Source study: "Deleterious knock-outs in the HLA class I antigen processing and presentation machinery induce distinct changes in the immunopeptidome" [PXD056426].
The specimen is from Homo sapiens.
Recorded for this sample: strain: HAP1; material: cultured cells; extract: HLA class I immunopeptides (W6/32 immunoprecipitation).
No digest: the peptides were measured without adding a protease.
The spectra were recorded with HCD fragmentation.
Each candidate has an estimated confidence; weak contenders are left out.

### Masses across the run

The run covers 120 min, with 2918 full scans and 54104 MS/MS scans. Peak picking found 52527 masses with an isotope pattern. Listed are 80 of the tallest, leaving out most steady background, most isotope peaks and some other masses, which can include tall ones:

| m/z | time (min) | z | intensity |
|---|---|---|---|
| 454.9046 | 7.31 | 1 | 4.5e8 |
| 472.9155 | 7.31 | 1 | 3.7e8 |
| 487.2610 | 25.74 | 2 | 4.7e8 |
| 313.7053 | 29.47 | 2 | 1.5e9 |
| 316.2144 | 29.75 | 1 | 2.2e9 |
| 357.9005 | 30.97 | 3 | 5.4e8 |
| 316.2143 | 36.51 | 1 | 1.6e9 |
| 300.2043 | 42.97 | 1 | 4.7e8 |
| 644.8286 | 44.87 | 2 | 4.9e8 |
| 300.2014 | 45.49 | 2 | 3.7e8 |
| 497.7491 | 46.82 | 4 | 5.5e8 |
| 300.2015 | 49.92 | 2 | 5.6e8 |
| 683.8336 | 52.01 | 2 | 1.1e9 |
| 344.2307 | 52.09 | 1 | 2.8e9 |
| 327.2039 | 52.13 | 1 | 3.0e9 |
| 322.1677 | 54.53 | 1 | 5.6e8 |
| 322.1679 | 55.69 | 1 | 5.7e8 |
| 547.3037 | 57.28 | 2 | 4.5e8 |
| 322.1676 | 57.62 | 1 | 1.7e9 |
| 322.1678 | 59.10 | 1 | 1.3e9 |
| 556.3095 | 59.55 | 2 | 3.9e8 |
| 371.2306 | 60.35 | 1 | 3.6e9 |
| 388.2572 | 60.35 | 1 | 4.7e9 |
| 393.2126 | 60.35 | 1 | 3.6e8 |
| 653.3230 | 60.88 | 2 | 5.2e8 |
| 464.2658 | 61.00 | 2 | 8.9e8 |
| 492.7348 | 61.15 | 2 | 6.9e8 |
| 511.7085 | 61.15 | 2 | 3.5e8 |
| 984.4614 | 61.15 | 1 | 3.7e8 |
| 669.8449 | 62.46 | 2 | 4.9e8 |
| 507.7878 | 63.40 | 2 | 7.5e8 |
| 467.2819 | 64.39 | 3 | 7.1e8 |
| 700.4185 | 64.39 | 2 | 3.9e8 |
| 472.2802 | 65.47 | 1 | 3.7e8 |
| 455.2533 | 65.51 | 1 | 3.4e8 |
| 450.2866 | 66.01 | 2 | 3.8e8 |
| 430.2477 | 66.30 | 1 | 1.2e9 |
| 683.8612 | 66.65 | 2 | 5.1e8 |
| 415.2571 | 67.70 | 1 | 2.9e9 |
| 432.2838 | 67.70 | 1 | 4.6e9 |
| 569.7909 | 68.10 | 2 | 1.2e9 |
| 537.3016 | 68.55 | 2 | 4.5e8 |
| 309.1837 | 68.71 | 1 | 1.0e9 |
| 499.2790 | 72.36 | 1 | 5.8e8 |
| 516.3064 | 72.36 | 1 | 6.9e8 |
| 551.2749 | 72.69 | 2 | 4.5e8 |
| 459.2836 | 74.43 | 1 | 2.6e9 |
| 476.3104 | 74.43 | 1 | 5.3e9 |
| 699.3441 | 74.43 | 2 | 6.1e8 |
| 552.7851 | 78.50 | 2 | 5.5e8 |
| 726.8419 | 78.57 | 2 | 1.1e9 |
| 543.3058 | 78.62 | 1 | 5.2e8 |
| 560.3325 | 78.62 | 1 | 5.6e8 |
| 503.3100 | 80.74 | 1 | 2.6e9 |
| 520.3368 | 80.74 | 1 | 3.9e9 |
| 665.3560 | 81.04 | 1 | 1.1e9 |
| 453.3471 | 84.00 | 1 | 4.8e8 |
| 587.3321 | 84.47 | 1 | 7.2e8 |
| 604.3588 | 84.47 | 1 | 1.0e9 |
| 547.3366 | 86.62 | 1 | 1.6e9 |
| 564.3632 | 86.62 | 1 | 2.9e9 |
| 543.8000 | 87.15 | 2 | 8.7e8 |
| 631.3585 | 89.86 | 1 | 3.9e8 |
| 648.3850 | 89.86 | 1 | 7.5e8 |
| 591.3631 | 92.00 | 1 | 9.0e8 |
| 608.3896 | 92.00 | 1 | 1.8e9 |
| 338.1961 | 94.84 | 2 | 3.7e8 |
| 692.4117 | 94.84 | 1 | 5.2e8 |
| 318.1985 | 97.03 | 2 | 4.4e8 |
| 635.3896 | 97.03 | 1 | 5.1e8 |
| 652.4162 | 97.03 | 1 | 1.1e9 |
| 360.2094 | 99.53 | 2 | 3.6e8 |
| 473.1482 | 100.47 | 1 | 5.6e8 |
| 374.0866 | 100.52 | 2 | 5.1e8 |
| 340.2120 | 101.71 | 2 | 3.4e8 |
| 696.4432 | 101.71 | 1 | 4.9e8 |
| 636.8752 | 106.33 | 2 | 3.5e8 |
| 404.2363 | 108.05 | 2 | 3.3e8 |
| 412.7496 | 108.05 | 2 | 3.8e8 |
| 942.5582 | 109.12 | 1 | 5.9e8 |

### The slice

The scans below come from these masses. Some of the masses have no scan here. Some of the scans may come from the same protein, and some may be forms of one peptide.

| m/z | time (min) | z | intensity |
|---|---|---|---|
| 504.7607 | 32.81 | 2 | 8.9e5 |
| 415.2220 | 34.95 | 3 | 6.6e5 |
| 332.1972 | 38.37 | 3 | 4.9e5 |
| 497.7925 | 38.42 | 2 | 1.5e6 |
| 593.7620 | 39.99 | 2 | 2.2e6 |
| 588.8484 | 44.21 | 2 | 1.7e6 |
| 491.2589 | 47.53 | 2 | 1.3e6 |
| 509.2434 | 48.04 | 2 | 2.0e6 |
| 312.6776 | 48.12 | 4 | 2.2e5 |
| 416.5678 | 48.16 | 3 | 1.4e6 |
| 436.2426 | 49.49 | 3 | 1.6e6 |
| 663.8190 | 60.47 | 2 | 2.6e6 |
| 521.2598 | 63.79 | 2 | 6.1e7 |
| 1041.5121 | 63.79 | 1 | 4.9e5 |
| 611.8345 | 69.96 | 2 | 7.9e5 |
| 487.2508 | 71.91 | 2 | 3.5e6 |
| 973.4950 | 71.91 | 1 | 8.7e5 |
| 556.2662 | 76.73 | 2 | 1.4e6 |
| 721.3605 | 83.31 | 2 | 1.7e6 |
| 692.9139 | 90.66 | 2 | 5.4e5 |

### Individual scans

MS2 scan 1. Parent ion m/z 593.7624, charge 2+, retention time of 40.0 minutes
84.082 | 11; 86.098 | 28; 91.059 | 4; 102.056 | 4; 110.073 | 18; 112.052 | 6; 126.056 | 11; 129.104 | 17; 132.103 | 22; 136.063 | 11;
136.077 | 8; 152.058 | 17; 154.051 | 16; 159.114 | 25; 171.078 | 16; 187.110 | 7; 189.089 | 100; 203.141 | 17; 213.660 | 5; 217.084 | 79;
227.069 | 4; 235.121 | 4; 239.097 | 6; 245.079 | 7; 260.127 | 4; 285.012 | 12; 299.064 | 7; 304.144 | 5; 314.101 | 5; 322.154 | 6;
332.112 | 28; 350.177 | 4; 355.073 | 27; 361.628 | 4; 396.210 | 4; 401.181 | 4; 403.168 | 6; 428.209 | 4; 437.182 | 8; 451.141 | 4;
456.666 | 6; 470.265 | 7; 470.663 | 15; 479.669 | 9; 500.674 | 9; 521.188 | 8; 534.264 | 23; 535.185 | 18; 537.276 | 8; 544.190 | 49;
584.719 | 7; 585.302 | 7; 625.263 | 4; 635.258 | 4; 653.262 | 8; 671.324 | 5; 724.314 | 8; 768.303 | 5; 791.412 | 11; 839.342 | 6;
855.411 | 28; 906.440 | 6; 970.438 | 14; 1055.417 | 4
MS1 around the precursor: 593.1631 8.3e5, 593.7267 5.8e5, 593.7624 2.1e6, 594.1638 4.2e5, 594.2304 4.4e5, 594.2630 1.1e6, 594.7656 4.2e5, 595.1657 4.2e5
Potential peptides:
1. SEDPSHPSM(ox)AL | 99%
Protein: Chromodomain-helicase-DNA-binding protein 4 (CHD4, Q14839)
Explained peaks: 86.098 = L/I immonium, 102.056 = E immonium, 110.073 = H immonium, 132.103 = y1, 189.089 = a2, 203.141 = y2, 217.084 = b2, 227.069 = internal ED-H2O, 235.121 = internal HP, 245.079 = internal ED, 304.144 = internal PSH-H2O, 314.101 = b3-H2O, 322.154 = internal PSH, 332.112 = b3, 350.177 = y3, 396.210 = y8-CH4SO^2+, 403.168 = internal PSM(ox)A, 428.209 = y8^2+, 437.182 = internal DPSH, 470.265 = y5-CH4SO, 534.264 = y5, 625.263 = a6, 653.262 = b6, 671.324 = y6, 791.412 = y8-CH4SO, 855.411 = y8, 906.440 = y9-CH4SO, 970.438 = y9, 1055.417 = b10

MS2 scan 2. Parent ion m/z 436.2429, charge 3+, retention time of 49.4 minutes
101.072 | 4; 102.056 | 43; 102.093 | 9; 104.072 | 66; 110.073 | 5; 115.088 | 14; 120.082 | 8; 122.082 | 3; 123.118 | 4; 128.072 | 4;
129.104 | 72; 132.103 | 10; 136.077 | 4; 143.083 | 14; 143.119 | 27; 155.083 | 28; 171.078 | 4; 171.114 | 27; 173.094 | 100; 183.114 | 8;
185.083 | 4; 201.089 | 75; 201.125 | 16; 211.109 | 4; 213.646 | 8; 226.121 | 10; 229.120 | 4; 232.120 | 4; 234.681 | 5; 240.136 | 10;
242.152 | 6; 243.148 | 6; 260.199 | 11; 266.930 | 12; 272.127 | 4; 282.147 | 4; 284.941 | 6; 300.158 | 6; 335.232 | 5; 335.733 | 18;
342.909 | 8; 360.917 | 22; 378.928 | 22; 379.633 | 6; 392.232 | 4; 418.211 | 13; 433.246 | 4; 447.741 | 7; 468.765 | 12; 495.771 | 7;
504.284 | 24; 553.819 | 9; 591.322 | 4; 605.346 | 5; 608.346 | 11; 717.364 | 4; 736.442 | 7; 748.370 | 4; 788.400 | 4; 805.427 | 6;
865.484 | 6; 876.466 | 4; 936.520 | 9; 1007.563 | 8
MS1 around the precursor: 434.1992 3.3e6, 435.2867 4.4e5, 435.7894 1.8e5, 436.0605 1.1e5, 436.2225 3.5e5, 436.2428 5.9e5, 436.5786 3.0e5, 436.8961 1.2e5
Potential peptides:
1. AEVAAEKSFNKL | 99%
Protein: Pre-mRNA-splicing factor RBM22 (RBM22, Q9NW64)
Explained peaks: 102.056 = E immonium, 120.082 = F immonium, 132.103 = y1, 173.094 = a2, 201.089 = b2, 242.152 = internal VAA, 260.199 = y2, 272.127 = internal AAE, 282.147 = b3-H2O, 300.158 = b3, 433.246 = y7^2+, 468.765 = y8^2+, 495.771 = y9-NH3^2+, 504.284 = y9^2+, 553.819 = y10^2+, 591.322 = y5-NH3, 608.346 = y5, 736.442 = y6, 865.484 = y7, 936.520 = y8, 1007.563 = y9

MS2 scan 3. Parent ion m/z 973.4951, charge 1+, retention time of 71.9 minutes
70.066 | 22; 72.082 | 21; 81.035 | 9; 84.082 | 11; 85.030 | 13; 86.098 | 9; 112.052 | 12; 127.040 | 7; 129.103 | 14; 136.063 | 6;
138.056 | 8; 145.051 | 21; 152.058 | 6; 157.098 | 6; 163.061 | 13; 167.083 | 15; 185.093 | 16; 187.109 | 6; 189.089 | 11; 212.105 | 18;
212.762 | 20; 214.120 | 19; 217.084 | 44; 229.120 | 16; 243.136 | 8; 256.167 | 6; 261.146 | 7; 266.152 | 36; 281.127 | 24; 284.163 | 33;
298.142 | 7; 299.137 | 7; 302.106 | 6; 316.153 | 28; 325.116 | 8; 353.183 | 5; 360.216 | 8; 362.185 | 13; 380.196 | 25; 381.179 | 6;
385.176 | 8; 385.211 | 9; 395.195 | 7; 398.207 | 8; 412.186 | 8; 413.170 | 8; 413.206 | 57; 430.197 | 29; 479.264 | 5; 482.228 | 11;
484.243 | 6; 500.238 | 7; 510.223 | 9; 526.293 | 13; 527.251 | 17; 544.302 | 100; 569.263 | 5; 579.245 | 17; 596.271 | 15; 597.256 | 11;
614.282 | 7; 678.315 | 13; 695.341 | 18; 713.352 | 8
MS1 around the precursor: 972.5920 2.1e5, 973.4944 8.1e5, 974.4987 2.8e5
Potential peptides:
1. SEVNPSVEL | 99%
Protein: Microtubule organization protein AKNA (AKNA, Q7Z591)
Explained peaks: 70.066 = P immonium, 72.082 = V immonium, 86.098 = L/I immonium, 157.098 = internal PS-CO, 167.083 = internal PS-H2O, 185.093 = internal PS, 187.109 = internal SV, 189.089 = a2, 212.105 = internal NP, 214.120 = internal VN, 217.084 = b2, 229.120 = internal EV, 243.136 = y2-H2O, 261.146 = y2, 266.152 = internal PSV-H2O, 281.127 = internal NPS-H2O, 284.163 = internal PSV, 299.137 = internal NPS, 316.153 = b3, 360.216 = y3, 398.207 = internal VNPS, 412.186 = b4-H2O, 413.170 = b4-NH3, 413.206 = internal PSVE, 430.197 = b4, 510.223 = b5-NH3, 526.293 = y5-H2O, 527.251 = b5, 544.302 = y5, 596.271 = b6-H2O, 597.256 = b6-NH3, 614.282 = b6, 695.341 = b7-H2O, 713.352 = b7

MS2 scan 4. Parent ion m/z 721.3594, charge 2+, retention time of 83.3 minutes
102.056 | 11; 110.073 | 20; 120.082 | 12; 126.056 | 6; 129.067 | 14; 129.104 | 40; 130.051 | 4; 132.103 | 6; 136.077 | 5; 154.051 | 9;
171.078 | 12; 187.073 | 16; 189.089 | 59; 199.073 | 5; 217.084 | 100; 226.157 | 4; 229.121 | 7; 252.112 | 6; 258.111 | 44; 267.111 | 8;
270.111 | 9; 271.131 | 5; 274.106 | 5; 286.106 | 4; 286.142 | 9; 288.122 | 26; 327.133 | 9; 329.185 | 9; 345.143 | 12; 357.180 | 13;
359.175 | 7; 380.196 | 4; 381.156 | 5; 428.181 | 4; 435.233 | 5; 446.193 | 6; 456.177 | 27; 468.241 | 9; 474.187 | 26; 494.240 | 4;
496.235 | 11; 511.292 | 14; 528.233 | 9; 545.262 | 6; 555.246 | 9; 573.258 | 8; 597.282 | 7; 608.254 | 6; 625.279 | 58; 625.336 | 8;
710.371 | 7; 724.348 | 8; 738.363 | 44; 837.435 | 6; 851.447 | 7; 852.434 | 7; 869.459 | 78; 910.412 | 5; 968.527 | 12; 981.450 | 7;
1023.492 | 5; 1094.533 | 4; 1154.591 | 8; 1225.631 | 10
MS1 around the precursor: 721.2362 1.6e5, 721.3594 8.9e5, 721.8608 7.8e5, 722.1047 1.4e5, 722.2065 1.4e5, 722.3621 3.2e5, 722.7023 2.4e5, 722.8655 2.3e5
Potential peptides:
1. SEAGEVPFNHEIL | 99%
Protein: COP9 signalosome complex subunit 6 (COPS6, Q7L5N1)
Explained peaks: 102.056 = E immonium, 110.073 = H immonium, 120.082 = F immonium, 129.067 = internal AG, 132.103 = y1, 187.073 = internal GE, 189.089 = a2, 199.073 = b2-H2O, 217.084 = b2, 229.121 = internal EV, 252.112 = internal NH, 258.111 = internal EAG, 267.111 = internal HE, 270.111 = b3-H2O, 286.142 = internal GEV, 288.122 = b3, 327.133 = b4-H2O, 345.143 = b4, 357.180 = internal AGEV, 359.175 = internal PFN, 380.196 = internal HEI, 381.156 = internal NHE, 435.233 = y7^2+, 446.193 = a5, 456.177 = b5-H2O, 474.187 = b5, 494.240 = internal NHEI, 496.235 = internal PFNH, 511.292 = y4, 528.233 = internal FNHE, 545.262 = a6, 555.246 = b6-H2O, 573.258 = b6, 625.279 = internal PFNHE, 625.336 = y5, 738.363 = internal PFNHEI, 851.447 = y7-H2O, 852.434 = y7-NH3, 869.459 = y7, 968.527 = y8, 1154.591 = y10, 1225.631 = y11

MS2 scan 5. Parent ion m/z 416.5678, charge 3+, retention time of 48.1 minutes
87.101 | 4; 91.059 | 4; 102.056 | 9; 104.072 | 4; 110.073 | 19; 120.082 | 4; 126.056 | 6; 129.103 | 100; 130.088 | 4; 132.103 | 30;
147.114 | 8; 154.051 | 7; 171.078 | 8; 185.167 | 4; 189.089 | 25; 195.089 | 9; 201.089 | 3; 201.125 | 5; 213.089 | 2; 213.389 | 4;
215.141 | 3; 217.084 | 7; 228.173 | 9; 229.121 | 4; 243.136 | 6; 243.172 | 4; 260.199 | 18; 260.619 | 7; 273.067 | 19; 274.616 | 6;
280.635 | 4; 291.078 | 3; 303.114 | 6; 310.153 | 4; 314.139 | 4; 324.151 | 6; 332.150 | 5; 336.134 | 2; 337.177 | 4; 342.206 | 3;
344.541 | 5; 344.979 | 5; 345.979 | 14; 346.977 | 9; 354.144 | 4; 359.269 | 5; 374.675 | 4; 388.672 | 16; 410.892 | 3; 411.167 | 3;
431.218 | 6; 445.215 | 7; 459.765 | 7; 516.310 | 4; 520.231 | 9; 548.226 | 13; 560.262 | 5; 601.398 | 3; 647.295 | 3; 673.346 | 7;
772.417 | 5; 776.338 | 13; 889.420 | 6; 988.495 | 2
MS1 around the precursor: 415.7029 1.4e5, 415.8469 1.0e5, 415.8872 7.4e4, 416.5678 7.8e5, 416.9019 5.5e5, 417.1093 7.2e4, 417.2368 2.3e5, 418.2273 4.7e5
Potential peptides:
1. SEHGHVEIVKL | 99%
Protein: KN motif and ankyrin repeat domain-containing protein 1 (KANK1, Q14678)
Explained peaks: 102.056 = E immonium, 110.073 = H immonium, 132.103 = y1, 189.089 = a2, 217.084 = b2, 243.172 = y2-NH3, 260.199 = y2, 274.616 = b5^2+, 324.151 = b6^2+, 332.150 = internal HGH, 336.134 = b3-H2O, 342.206 = internal VEI, 344.541 = y9^3+, 354.144 = b3, 359.269 = y3, 388.672 = b7^2+, 410.892 = precursor-NH3^3+, 411.167 = b4, 431.218 = internal HGHV, 445.215 = b8^2+, 516.310 = y9^2+, 520.231 = a5, 548.226 = b5, 601.398 = y5, 647.295 = b6, 776.338 = b7, 889.420 = b8, 988.495 = b9

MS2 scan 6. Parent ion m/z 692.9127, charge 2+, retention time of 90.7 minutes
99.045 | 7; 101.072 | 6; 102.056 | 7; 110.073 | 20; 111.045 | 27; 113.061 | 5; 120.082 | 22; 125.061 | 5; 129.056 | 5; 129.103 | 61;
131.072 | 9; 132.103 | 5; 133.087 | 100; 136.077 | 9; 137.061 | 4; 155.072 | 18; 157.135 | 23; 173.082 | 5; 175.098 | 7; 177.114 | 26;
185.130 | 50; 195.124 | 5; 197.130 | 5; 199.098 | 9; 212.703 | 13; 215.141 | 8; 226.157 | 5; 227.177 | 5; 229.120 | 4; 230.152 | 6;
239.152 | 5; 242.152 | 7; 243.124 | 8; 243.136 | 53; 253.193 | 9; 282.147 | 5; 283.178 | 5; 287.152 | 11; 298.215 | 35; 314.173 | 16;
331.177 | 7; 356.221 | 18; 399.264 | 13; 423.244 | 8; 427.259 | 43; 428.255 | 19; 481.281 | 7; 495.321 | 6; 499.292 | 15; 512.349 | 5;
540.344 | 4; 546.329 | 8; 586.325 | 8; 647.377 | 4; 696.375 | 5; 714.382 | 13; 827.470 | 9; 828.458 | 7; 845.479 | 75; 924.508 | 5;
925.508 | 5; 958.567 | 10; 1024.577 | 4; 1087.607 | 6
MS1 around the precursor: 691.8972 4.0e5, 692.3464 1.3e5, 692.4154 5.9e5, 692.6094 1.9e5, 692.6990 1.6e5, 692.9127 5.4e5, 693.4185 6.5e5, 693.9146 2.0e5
Potential peptides:
1. ALLELPTTKASQL | 99%
Protein: Leucine-rich repeat and calponin homology domain-containing protein 2 (LRCH2, Q5VUJ6)
Explained peaks: 101.072 = Q immonium, 102.056 = E immonium, 132.103 = y1, 157.135 = a2, 185.130 = b2, 242.152 = y2-H2O, 243.136 = y2-NH3, 298.215 = b3, 356.221 = internal LLE, 399.264 = a4, 423.244 = y8^2+, 427.259 = b4, 428.255 = internal PTTK, 499.292 = internal PTTKA, 512.349 = a5, 540.344 = b5, 546.329 = y5, 586.325 = internal PTTKAS, 647.377 = y6, 827.470 = y8-H2O, 828.458 = y8-NH3, 845.479 = y8, 958.567 = y9, 1087.607 = y10

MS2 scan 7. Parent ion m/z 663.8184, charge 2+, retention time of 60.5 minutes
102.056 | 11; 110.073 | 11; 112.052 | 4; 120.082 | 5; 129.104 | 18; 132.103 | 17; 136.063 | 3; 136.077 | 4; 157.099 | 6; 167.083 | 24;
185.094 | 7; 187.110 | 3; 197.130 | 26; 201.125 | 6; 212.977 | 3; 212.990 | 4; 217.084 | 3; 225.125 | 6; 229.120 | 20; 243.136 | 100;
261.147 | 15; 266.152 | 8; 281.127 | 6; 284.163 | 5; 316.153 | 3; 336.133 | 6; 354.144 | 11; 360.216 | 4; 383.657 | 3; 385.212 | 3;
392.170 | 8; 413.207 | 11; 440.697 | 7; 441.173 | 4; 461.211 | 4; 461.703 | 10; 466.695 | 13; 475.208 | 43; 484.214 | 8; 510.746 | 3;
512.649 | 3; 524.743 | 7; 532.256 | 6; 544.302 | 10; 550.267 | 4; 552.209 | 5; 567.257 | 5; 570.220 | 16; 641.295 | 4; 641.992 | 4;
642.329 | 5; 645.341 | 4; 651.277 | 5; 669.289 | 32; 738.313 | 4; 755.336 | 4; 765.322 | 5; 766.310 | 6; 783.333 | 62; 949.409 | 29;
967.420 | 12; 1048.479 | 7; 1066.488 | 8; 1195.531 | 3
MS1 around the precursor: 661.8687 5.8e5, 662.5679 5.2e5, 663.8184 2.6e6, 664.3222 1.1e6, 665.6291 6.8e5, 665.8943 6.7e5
Against scan 3, this peptide measures about 353.13 Da heavier. Shared peaks include that scan's b2, y2, y3 and y5. Shifted by that mass: that scan's b3 to 669.289 (b6 here), b4 to 783.333 (b7 here), b6 to 967.420 (b9 here), b7 to 1066.488 (b10 here).
Potential peptides:
1. SEHSEVNPSVEL | 99%
Protein: Microtubule organization protein AKNA (AKNA, Q7Z591)
Explained peaks: 102.056 = E immonium, 110.073 = H immonium, 132.103 = y1, 157.099 = internal PS-CO, 167.083 = internal PS-H2O, 185.094 = internal PS, 187.110 = internal SV, 201.125 = internal EV-CO, 217.084 = b2, 229.120 = internal EV, 243.136 = y2-H2O, 261.147 = y2, 266.152 = internal PSV-H2O, 284.163 = internal PSV, 316.153 = internal SEV, 336.133 = b3-H2O, 354.144 = b3, 360.216 = y3, 383.657 = b7-NH3^2+, 392.170 = b7^2+, 413.207 = internal PSVE, 440.697 = b8^2+, 441.173 = b4, 475.208 = b9-H2O^2+, 484.214 = b9^2+, 524.743 = b10-H2O^2+, 544.302 = y5, 552.209 = b5-H2O, 570.220 = b5, 641.295 = a6, 651.277 = b6-H2O, 669.289 = b6, 755.336 = a7, 765.322 = b7-H2O, 766.310 = b7-NH3, 783.333 = b7, 949.409 = b9-H2O, 967.420 = b9, 1048.479 = b10-H2O, 1066.488 = b10, 1195.531 = b11

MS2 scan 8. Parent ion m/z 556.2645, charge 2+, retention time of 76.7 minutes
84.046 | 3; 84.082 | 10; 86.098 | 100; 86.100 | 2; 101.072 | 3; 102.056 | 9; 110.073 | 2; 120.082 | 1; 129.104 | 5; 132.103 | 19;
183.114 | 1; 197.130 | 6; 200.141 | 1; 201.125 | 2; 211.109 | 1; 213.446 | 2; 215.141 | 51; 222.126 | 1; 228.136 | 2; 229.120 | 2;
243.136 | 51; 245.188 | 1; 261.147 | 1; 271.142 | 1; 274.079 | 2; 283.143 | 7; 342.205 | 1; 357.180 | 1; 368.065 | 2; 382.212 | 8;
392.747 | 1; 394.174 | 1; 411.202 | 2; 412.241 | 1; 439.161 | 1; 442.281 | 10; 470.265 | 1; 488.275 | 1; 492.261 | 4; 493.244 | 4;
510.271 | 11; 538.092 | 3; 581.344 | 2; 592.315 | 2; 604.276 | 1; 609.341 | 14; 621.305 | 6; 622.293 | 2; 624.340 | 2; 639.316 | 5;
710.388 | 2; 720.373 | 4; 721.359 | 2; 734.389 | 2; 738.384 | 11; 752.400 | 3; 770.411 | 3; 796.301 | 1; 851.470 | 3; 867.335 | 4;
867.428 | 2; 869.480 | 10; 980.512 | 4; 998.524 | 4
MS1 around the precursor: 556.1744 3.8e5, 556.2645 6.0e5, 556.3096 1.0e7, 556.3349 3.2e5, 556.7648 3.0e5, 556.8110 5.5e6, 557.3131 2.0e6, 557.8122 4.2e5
Potential peptides: no peptide assigned

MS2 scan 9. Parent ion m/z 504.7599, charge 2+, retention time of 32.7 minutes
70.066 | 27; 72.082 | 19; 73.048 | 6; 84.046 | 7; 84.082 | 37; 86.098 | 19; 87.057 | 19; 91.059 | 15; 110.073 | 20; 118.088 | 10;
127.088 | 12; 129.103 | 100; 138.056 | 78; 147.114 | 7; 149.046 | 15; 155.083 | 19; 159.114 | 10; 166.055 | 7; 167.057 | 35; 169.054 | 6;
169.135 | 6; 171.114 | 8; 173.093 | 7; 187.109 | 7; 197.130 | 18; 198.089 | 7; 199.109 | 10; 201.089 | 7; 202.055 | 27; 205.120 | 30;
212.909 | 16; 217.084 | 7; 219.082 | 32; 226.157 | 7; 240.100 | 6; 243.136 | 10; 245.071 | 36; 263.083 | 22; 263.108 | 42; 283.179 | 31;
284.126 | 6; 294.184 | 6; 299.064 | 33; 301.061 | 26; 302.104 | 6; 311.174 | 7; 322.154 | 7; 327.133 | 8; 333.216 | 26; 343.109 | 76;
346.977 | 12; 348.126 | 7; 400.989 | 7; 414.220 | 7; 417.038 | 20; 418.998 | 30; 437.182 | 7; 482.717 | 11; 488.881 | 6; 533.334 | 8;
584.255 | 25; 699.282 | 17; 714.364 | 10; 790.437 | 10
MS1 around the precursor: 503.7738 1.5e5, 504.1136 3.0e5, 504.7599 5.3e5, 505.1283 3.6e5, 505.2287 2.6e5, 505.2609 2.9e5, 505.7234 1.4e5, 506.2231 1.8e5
Potential peptides:
1. AM(ox)EQSIKSV | 90%
Protein: Poly(U)-binding-splicing factor PUF60 (PUF60, Q9UHX1)
Explained peaks: 72.082 = V immonium, 84.046 = E-H2O immonium, 84.082 = K-NH3 immonium, 86.098 = L/I immonium, 118.088 = y1, 155.083 = b2-CH4SO, 187.109 = y2-H2O, 205.120 = y2, 219.082 = b2, 284.126 = b3-CH4SO, 333.216 = y3, 348.126 = b3, 533.334 = y5, 790.437 = y7

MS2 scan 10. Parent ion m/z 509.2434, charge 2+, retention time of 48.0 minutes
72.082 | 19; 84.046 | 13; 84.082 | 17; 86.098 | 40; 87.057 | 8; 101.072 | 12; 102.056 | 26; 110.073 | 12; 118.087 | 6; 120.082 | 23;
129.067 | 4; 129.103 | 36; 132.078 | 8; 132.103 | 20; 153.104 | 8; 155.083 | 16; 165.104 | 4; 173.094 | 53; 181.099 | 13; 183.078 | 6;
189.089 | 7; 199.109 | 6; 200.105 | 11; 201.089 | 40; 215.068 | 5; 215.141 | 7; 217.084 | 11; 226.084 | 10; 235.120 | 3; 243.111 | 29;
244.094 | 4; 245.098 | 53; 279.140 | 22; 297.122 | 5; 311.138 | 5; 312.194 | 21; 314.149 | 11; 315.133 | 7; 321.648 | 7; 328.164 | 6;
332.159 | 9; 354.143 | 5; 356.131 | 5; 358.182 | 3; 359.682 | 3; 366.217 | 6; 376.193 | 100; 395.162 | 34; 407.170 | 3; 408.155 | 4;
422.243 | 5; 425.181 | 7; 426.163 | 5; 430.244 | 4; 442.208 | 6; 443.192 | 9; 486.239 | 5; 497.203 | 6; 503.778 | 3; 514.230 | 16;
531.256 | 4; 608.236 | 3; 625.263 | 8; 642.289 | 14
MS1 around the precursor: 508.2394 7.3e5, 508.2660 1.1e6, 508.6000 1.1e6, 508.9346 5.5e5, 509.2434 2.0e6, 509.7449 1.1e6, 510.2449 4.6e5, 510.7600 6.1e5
Potential peptides:
1. AENQAQPM(ox)L | 99%
Protein: Protein scribble homolog (SCRIB, Q14160)
Explained peaks: 84.046 = E-H2O immonium, 86.098 = L/I immonium, 87.057 = N immonium, 101.072 = Q immonium, 102.056 = E immonium, 132.103 = y1, 173.094 = a2, 183.078 = b2-H2O, 200.105 = internal QA, 201.089 = b2, 215.141 = y2-CH4SO, 226.084 = internal EN-H2O, 243.111 = internal NQ, 244.094 = internal EN, 245.098 = internal PM(ox), 279.140 = y2, 297.122 = b3-H2O, 312.194 = y3-CH4SO, 314.149 = internal NQA, 315.133 = b3, 328.164 = internal QAQ, 358.182 = y3-H2O, 376.193 = y3, 425.181 = b4-H2O, 426.163 = b4-NH3, 442.208 = internal NQAQ, 443.192 = b4, 486.239 = y4-H2O, 497.203 = b5-NH3, 514.230 = b5, 625.263 = b6-NH3, 642.289 = b6

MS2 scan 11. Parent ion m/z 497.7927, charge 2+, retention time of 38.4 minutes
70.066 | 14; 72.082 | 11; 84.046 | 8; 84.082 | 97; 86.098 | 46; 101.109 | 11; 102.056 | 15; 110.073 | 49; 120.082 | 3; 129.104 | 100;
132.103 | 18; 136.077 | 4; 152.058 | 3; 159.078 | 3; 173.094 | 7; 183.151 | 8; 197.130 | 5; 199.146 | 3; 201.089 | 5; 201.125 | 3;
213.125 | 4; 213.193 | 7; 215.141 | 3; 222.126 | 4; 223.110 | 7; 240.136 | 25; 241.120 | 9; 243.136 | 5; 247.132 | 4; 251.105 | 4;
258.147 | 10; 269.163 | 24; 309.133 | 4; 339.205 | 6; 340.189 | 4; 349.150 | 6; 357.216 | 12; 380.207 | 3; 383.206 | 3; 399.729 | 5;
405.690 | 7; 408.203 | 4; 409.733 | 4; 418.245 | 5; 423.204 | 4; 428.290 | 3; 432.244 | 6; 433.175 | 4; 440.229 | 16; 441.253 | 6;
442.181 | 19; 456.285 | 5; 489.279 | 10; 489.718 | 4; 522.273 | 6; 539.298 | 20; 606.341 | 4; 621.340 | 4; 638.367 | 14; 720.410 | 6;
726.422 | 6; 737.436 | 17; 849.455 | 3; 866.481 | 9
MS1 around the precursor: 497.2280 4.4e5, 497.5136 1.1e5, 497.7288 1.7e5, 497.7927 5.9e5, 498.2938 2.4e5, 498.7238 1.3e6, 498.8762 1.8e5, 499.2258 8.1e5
Potential peptides:
1. KEVVVGNHL | 99%
Protein: Cyclin-dependent kinase 10 (CDK10, Q15131)
Explained peaks: 72.082 = V immonium, 84.046 = E-H2O immonium, 84.082 = K-NH3 immonium, 86.098 = L/I immonium, 101.109 = a1, 102.056 = E immonium, 110.073 = H immonium, 132.103 = y1, 199.146 = internal VV, 240.136 = b2-H2O, 241.120 = b2-NH3, 258.147 = b2, 269.163 = y2, 309.133 = internal GNH, 339.205 = b3-H2O, 340.189 = b3-NH3, 357.216 = b3, 383.206 = y3, 408.203 = internal VGNH, 423.204 = y4-NH3, 428.290 = a4, 432.244 = b8^2+, 440.229 = y4, 456.285 = b4, 489.279 = precursor-NH3^2+, 522.273 = y5-NH3, 539.298 = y5, 621.340 = y6-NH3, 638.367 = y6, 720.410 = y7-NH3, 726.422 = b7, 737.436 = y7, 849.455 = y8-NH3, 866.481 = y8

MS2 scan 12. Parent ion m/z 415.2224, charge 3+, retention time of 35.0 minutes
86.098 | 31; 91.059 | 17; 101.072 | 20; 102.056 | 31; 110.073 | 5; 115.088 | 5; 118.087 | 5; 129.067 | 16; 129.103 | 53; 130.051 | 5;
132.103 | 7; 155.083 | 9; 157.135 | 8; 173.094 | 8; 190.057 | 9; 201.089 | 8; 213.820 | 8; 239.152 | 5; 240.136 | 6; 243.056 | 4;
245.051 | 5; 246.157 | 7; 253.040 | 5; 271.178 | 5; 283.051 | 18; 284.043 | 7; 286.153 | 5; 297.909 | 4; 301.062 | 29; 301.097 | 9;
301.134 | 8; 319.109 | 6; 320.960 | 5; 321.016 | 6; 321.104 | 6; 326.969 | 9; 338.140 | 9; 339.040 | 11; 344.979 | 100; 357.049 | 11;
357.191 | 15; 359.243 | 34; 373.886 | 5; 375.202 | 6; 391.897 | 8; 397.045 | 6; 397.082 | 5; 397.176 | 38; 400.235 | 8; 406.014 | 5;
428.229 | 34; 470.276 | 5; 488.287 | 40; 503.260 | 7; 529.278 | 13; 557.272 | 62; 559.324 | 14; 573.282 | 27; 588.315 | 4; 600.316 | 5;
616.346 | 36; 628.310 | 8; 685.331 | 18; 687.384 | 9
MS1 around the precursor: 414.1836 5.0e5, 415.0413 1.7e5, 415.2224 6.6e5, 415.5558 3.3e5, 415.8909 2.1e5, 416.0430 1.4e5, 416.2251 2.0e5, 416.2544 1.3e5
Potential peptides:
1. REAAEAGAEARL | 99%
Protein: Protein scribble homolog (SCRIB, Q14160)
Explained peaks: 86.098 = L/I immonium, 102.056 = E immonium, 132.103 = y1, 271.178 = y2-NH3, 286.153 = b2, 357.191 = b3, 359.243 = y3, 400.235 = a4, 428.229 = b4, 470.276 = y4-H2O, 488.287 = y4, 529.278 = a5, 557.272 = b5, 559.324 = y5, 600.316 = a6, 616.346 = y6, 628.310 = b6, 685.331 = b7, 687.384 = y7

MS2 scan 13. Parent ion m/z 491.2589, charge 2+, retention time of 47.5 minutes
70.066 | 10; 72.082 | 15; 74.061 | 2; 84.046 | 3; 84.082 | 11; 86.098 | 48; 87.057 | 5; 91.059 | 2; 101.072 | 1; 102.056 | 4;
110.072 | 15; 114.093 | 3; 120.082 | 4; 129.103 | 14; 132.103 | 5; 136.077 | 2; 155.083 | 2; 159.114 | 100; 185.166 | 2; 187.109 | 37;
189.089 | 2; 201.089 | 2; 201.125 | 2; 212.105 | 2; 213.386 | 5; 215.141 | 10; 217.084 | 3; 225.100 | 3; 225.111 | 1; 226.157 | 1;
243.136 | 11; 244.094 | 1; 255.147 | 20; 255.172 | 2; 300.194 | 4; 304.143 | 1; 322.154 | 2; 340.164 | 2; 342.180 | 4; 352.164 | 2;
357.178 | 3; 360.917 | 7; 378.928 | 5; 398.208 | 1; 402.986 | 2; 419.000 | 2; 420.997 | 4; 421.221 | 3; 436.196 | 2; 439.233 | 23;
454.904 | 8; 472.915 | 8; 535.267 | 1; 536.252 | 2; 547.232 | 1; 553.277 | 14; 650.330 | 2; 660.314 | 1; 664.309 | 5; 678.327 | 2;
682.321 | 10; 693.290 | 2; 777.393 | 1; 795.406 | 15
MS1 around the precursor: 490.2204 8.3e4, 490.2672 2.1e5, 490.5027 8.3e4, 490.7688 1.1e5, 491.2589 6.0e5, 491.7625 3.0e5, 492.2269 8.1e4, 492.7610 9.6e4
Potential peptides:
1. SVLENPSHV | 99%
Protein: Zinc finger C3H1 domain-containing protein (ZFC3H1, O60293)
Explained peaks: 70.066 = P immonium, 72.082 = V immonium, 84.046 = E-H2O immonium, 86.098 = L/I immonium, 87.057 = N immonium, 102.056 = E immonium, 110.072 = H immonium, 159.114 = a2, 187.109 = b2, 212.105 = internal NP, 215.141 = internal LE-CO, 225.100 = internal SH, 243.136 = internal LE, 244.094 = internal EN, 255.147 = y2, 300.194 = b3, 304.143 = internal PSH-H2O, 322.154 = internal PSH, 342.180 = y3, 357.178 = internal LEN, 398.208 = y7^2+, 421.221 = y4-H2O, 436.196 = internal NPSH, 439.233 = y4, 535.267 = y5-H2O, 536.252 = y5-NH3, 553.277 = y5, 664.309 = y6-H2O, 682.321 = y6, 777.393 = y7-H2O, 795.406 = y7

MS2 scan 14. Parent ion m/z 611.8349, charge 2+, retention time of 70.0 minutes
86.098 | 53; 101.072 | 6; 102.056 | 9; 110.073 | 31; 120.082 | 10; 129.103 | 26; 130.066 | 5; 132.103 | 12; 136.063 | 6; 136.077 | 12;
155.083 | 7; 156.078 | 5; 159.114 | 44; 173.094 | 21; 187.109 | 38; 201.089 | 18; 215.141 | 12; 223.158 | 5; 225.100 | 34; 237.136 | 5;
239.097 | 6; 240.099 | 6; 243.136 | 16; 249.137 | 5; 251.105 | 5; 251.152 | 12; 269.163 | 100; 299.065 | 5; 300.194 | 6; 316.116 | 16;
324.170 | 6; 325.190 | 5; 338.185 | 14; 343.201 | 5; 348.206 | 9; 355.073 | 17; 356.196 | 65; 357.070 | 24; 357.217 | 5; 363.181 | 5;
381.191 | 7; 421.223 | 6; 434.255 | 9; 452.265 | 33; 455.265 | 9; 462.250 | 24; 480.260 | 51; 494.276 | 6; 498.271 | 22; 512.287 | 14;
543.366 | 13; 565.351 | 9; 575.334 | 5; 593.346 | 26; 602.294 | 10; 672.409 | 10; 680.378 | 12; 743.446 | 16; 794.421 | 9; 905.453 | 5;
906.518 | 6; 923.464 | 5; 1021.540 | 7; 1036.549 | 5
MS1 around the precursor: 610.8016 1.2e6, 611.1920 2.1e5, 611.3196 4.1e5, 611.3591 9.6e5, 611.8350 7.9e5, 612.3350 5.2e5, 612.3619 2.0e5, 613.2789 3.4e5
Compared with scan 13, the neutral mass is about 241.15 Da heavier. The peaks in common include scan 13's b2 and b3. Moved by the same mass: that scan's y4 to 680.378 (y6 here), y5 to 794.421 (y7 here), y6 to 923.464 (y8 here), y7 to 1036.549 (y9 here).
Potential peptides:
1. SVLENPSHVQL | 75%
2. SVLENAPLGHSV | 10%
Protein: Zinc finger C3H1 domain-containing protein (ZFC3H1, O60293), if the peptide is right
Explained peaks for the first candidate: 86.098 = L/I immonium, 101.072 = Q immonium, 102.056 = E immonium, 110.073 = H immonium, 132.103 = y1, 159.114 = a2, 187.109 = b2, 243.136 = y2-NH3, 300.194 = b3, 324.170 = internal SHV, 421.223 = internal PSHV, 680.378 = y6, 794.421 = y7, 905.453 = y8-H2O, 923.464 = y8, 1036.549 = y9

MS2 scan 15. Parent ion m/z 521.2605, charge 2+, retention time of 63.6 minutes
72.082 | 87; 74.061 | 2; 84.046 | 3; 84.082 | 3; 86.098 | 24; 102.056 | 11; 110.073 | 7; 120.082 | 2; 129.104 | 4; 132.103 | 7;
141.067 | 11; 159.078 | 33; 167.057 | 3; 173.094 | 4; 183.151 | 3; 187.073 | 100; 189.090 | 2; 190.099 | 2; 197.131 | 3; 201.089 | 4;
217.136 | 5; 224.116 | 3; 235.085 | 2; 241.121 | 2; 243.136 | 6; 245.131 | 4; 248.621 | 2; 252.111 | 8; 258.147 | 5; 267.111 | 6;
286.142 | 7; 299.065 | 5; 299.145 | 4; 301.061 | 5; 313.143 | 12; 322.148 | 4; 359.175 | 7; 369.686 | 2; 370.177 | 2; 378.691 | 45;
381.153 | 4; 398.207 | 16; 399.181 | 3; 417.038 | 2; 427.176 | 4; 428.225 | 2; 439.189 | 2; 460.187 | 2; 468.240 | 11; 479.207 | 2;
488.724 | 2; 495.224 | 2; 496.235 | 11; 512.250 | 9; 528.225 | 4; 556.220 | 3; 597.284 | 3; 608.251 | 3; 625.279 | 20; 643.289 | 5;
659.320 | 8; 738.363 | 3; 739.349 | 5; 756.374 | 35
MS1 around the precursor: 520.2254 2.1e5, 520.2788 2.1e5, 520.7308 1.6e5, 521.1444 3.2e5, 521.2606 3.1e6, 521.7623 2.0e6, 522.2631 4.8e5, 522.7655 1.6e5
Potential peptides:
1. GEVPFNHEI | 99%
Protein: COP9 signalosome complex subunit 6 (COPS6, Q7L5N1)
Explained peaks: 72.082 = V immonium, 84.046 = E-H2O immonium, 86.098 = L/I immonium, 102.056 = E immonium, 110.073 = H immonium, 120.082 = F immonium, 132.103 = y1, 159.078 = a2, 187.073 = b2, 197.131 = internal VP, 217.136 = internal PF-CO, 224.116 = internal NH-CO, 243.136 = y2-H2O, 245.131 = internal PF, 252.111 = internal NH, 258.147 = a3, 267.111 = internal HE, 286.142 = b3, 359.175 = internal PFN, 369.686 = y6-H2O^2+, 370.177 = y6-NH3^2+, 378.691 = y6^2+, 381.153 = internal NHE, 398.207 = y3, 399.181 = internal FNH, 428.225 = y7^2+, 495.224 = y4-NH3, 496.235 = internal PFNH, 512.250 = y4, 528.225 = internal FNHE, 625.279 = internal PFNHE, 659.320 = y5, 738.363 = y6-H2O, 739.349 = y6-NH3, 756.374 = y6

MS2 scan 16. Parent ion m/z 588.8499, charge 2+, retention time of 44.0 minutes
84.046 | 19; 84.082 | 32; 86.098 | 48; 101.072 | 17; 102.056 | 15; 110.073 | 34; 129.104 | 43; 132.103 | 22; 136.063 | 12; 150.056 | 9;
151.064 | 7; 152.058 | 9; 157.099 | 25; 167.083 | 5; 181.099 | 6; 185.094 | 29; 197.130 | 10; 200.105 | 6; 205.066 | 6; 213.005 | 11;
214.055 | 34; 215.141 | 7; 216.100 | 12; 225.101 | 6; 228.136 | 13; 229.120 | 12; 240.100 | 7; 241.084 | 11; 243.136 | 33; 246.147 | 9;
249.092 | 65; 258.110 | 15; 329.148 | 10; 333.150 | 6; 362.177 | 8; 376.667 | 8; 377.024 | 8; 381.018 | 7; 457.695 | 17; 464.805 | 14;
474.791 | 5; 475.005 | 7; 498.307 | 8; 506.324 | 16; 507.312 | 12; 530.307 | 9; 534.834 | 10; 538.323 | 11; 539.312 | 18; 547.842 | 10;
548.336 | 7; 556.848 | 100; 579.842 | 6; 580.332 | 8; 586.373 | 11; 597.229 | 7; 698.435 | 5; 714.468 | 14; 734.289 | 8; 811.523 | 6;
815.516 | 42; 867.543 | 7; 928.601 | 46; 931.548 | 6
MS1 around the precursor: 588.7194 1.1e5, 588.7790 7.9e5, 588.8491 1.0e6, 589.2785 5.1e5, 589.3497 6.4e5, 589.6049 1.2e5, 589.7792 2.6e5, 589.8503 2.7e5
Potential peptides:
1. TM(ox)ITKRLAQV | 99%
Protein: ER membrane protein complex subunit 1 (EMC1, Q8N766)
Explained peaks: 84.046 = Q-NH3 immonium, 84.082 = K-NH3 immonium, 86.098 = L/I immonium, 101.072 = Q immonium, 185.094 = b2-CH4SO, 228.136 = y2-H2O, 229.120 = y2-NH3, 246.147 = y2, 249.092 = b2, 362.177 = b3, 464.805 = y8^2+, 506.324 = y9-CH4SO^2+, 530.307 = b9^2+, 538.323 = y9^2+, 556.848 = precursor-CH4SO^2+, 579.842 = precursor-H2O^2+, 580.332 = precursor-NH3^2+, 586.373 = y5, 714.468 = y6, 815.516 = y7, 867.543 = b8-CH4SO, 928.601 = y8, 931.548 = b8

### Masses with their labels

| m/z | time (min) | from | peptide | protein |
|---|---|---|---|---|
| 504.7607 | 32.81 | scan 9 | AM(ox)EQSIKSV | PUF60 |
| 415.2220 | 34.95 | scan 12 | REAAEAGAEARL | SCRIB |
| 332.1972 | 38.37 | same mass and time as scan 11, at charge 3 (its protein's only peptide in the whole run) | KEVVVGNHL | CDK10 (rests on one peptide) |
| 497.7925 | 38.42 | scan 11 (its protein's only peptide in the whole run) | KEVVVGNHL | CDK10 (rests on one peptide) |
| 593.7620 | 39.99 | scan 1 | SEDPSHPSM(ox)AL | CHD4 |
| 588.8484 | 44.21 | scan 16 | TM(ox)ITKRLAQV | EMC1 |
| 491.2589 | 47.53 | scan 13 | SVLENPSHV | ZFC3H1 |
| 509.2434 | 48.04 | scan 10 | AENQAQPM(ox)L | SCRIB |
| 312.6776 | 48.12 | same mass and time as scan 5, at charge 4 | SEHGHVEIVKL | KANK1 |
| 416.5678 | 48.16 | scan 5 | SEHGHVEIVKL | KANK1 |
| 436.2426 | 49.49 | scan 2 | AEVAAEKSFNKL | RBM22 |
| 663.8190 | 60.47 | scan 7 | SEHSEVNPSVEL | AKNA |
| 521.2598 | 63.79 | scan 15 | GEVPFNHEI | COPS6 |
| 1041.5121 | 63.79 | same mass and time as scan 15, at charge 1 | GEVPFNHEI | COPS6 |
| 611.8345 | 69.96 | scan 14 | SVLENPSHVQL (uncertain) | ZFC3H1, if the peptide is right |
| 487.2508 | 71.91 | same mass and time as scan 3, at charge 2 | SEVNPSVEL | AKNA |
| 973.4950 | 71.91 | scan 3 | SEVNPSVEL | AKNA |
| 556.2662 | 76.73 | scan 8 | unknown | - |
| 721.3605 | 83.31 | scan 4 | SEAGEVPFNHEIL | COPS6 |
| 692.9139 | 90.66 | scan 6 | ALLELPTTKASQL | LRCH2 |

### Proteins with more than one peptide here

- Scans 3 and 7: 2 peptides of Microtubule organization protein AKNA (AKNA, Q7Z591). These scans cover residues 184-195 of its 1439 residues.
- Scans 4 and 15: 2 peptides of COP9 signalosome complex subunit 6 (COPS6, Q7L5N1). These scans cover residues 245-257 of its 327 residues.
- Scans 10 and 12: 2 peptides of Protein scribble homolog (SCRIB, Q14160). These scans cover residues 388-396 and 1405-1416 of its 1655 residues.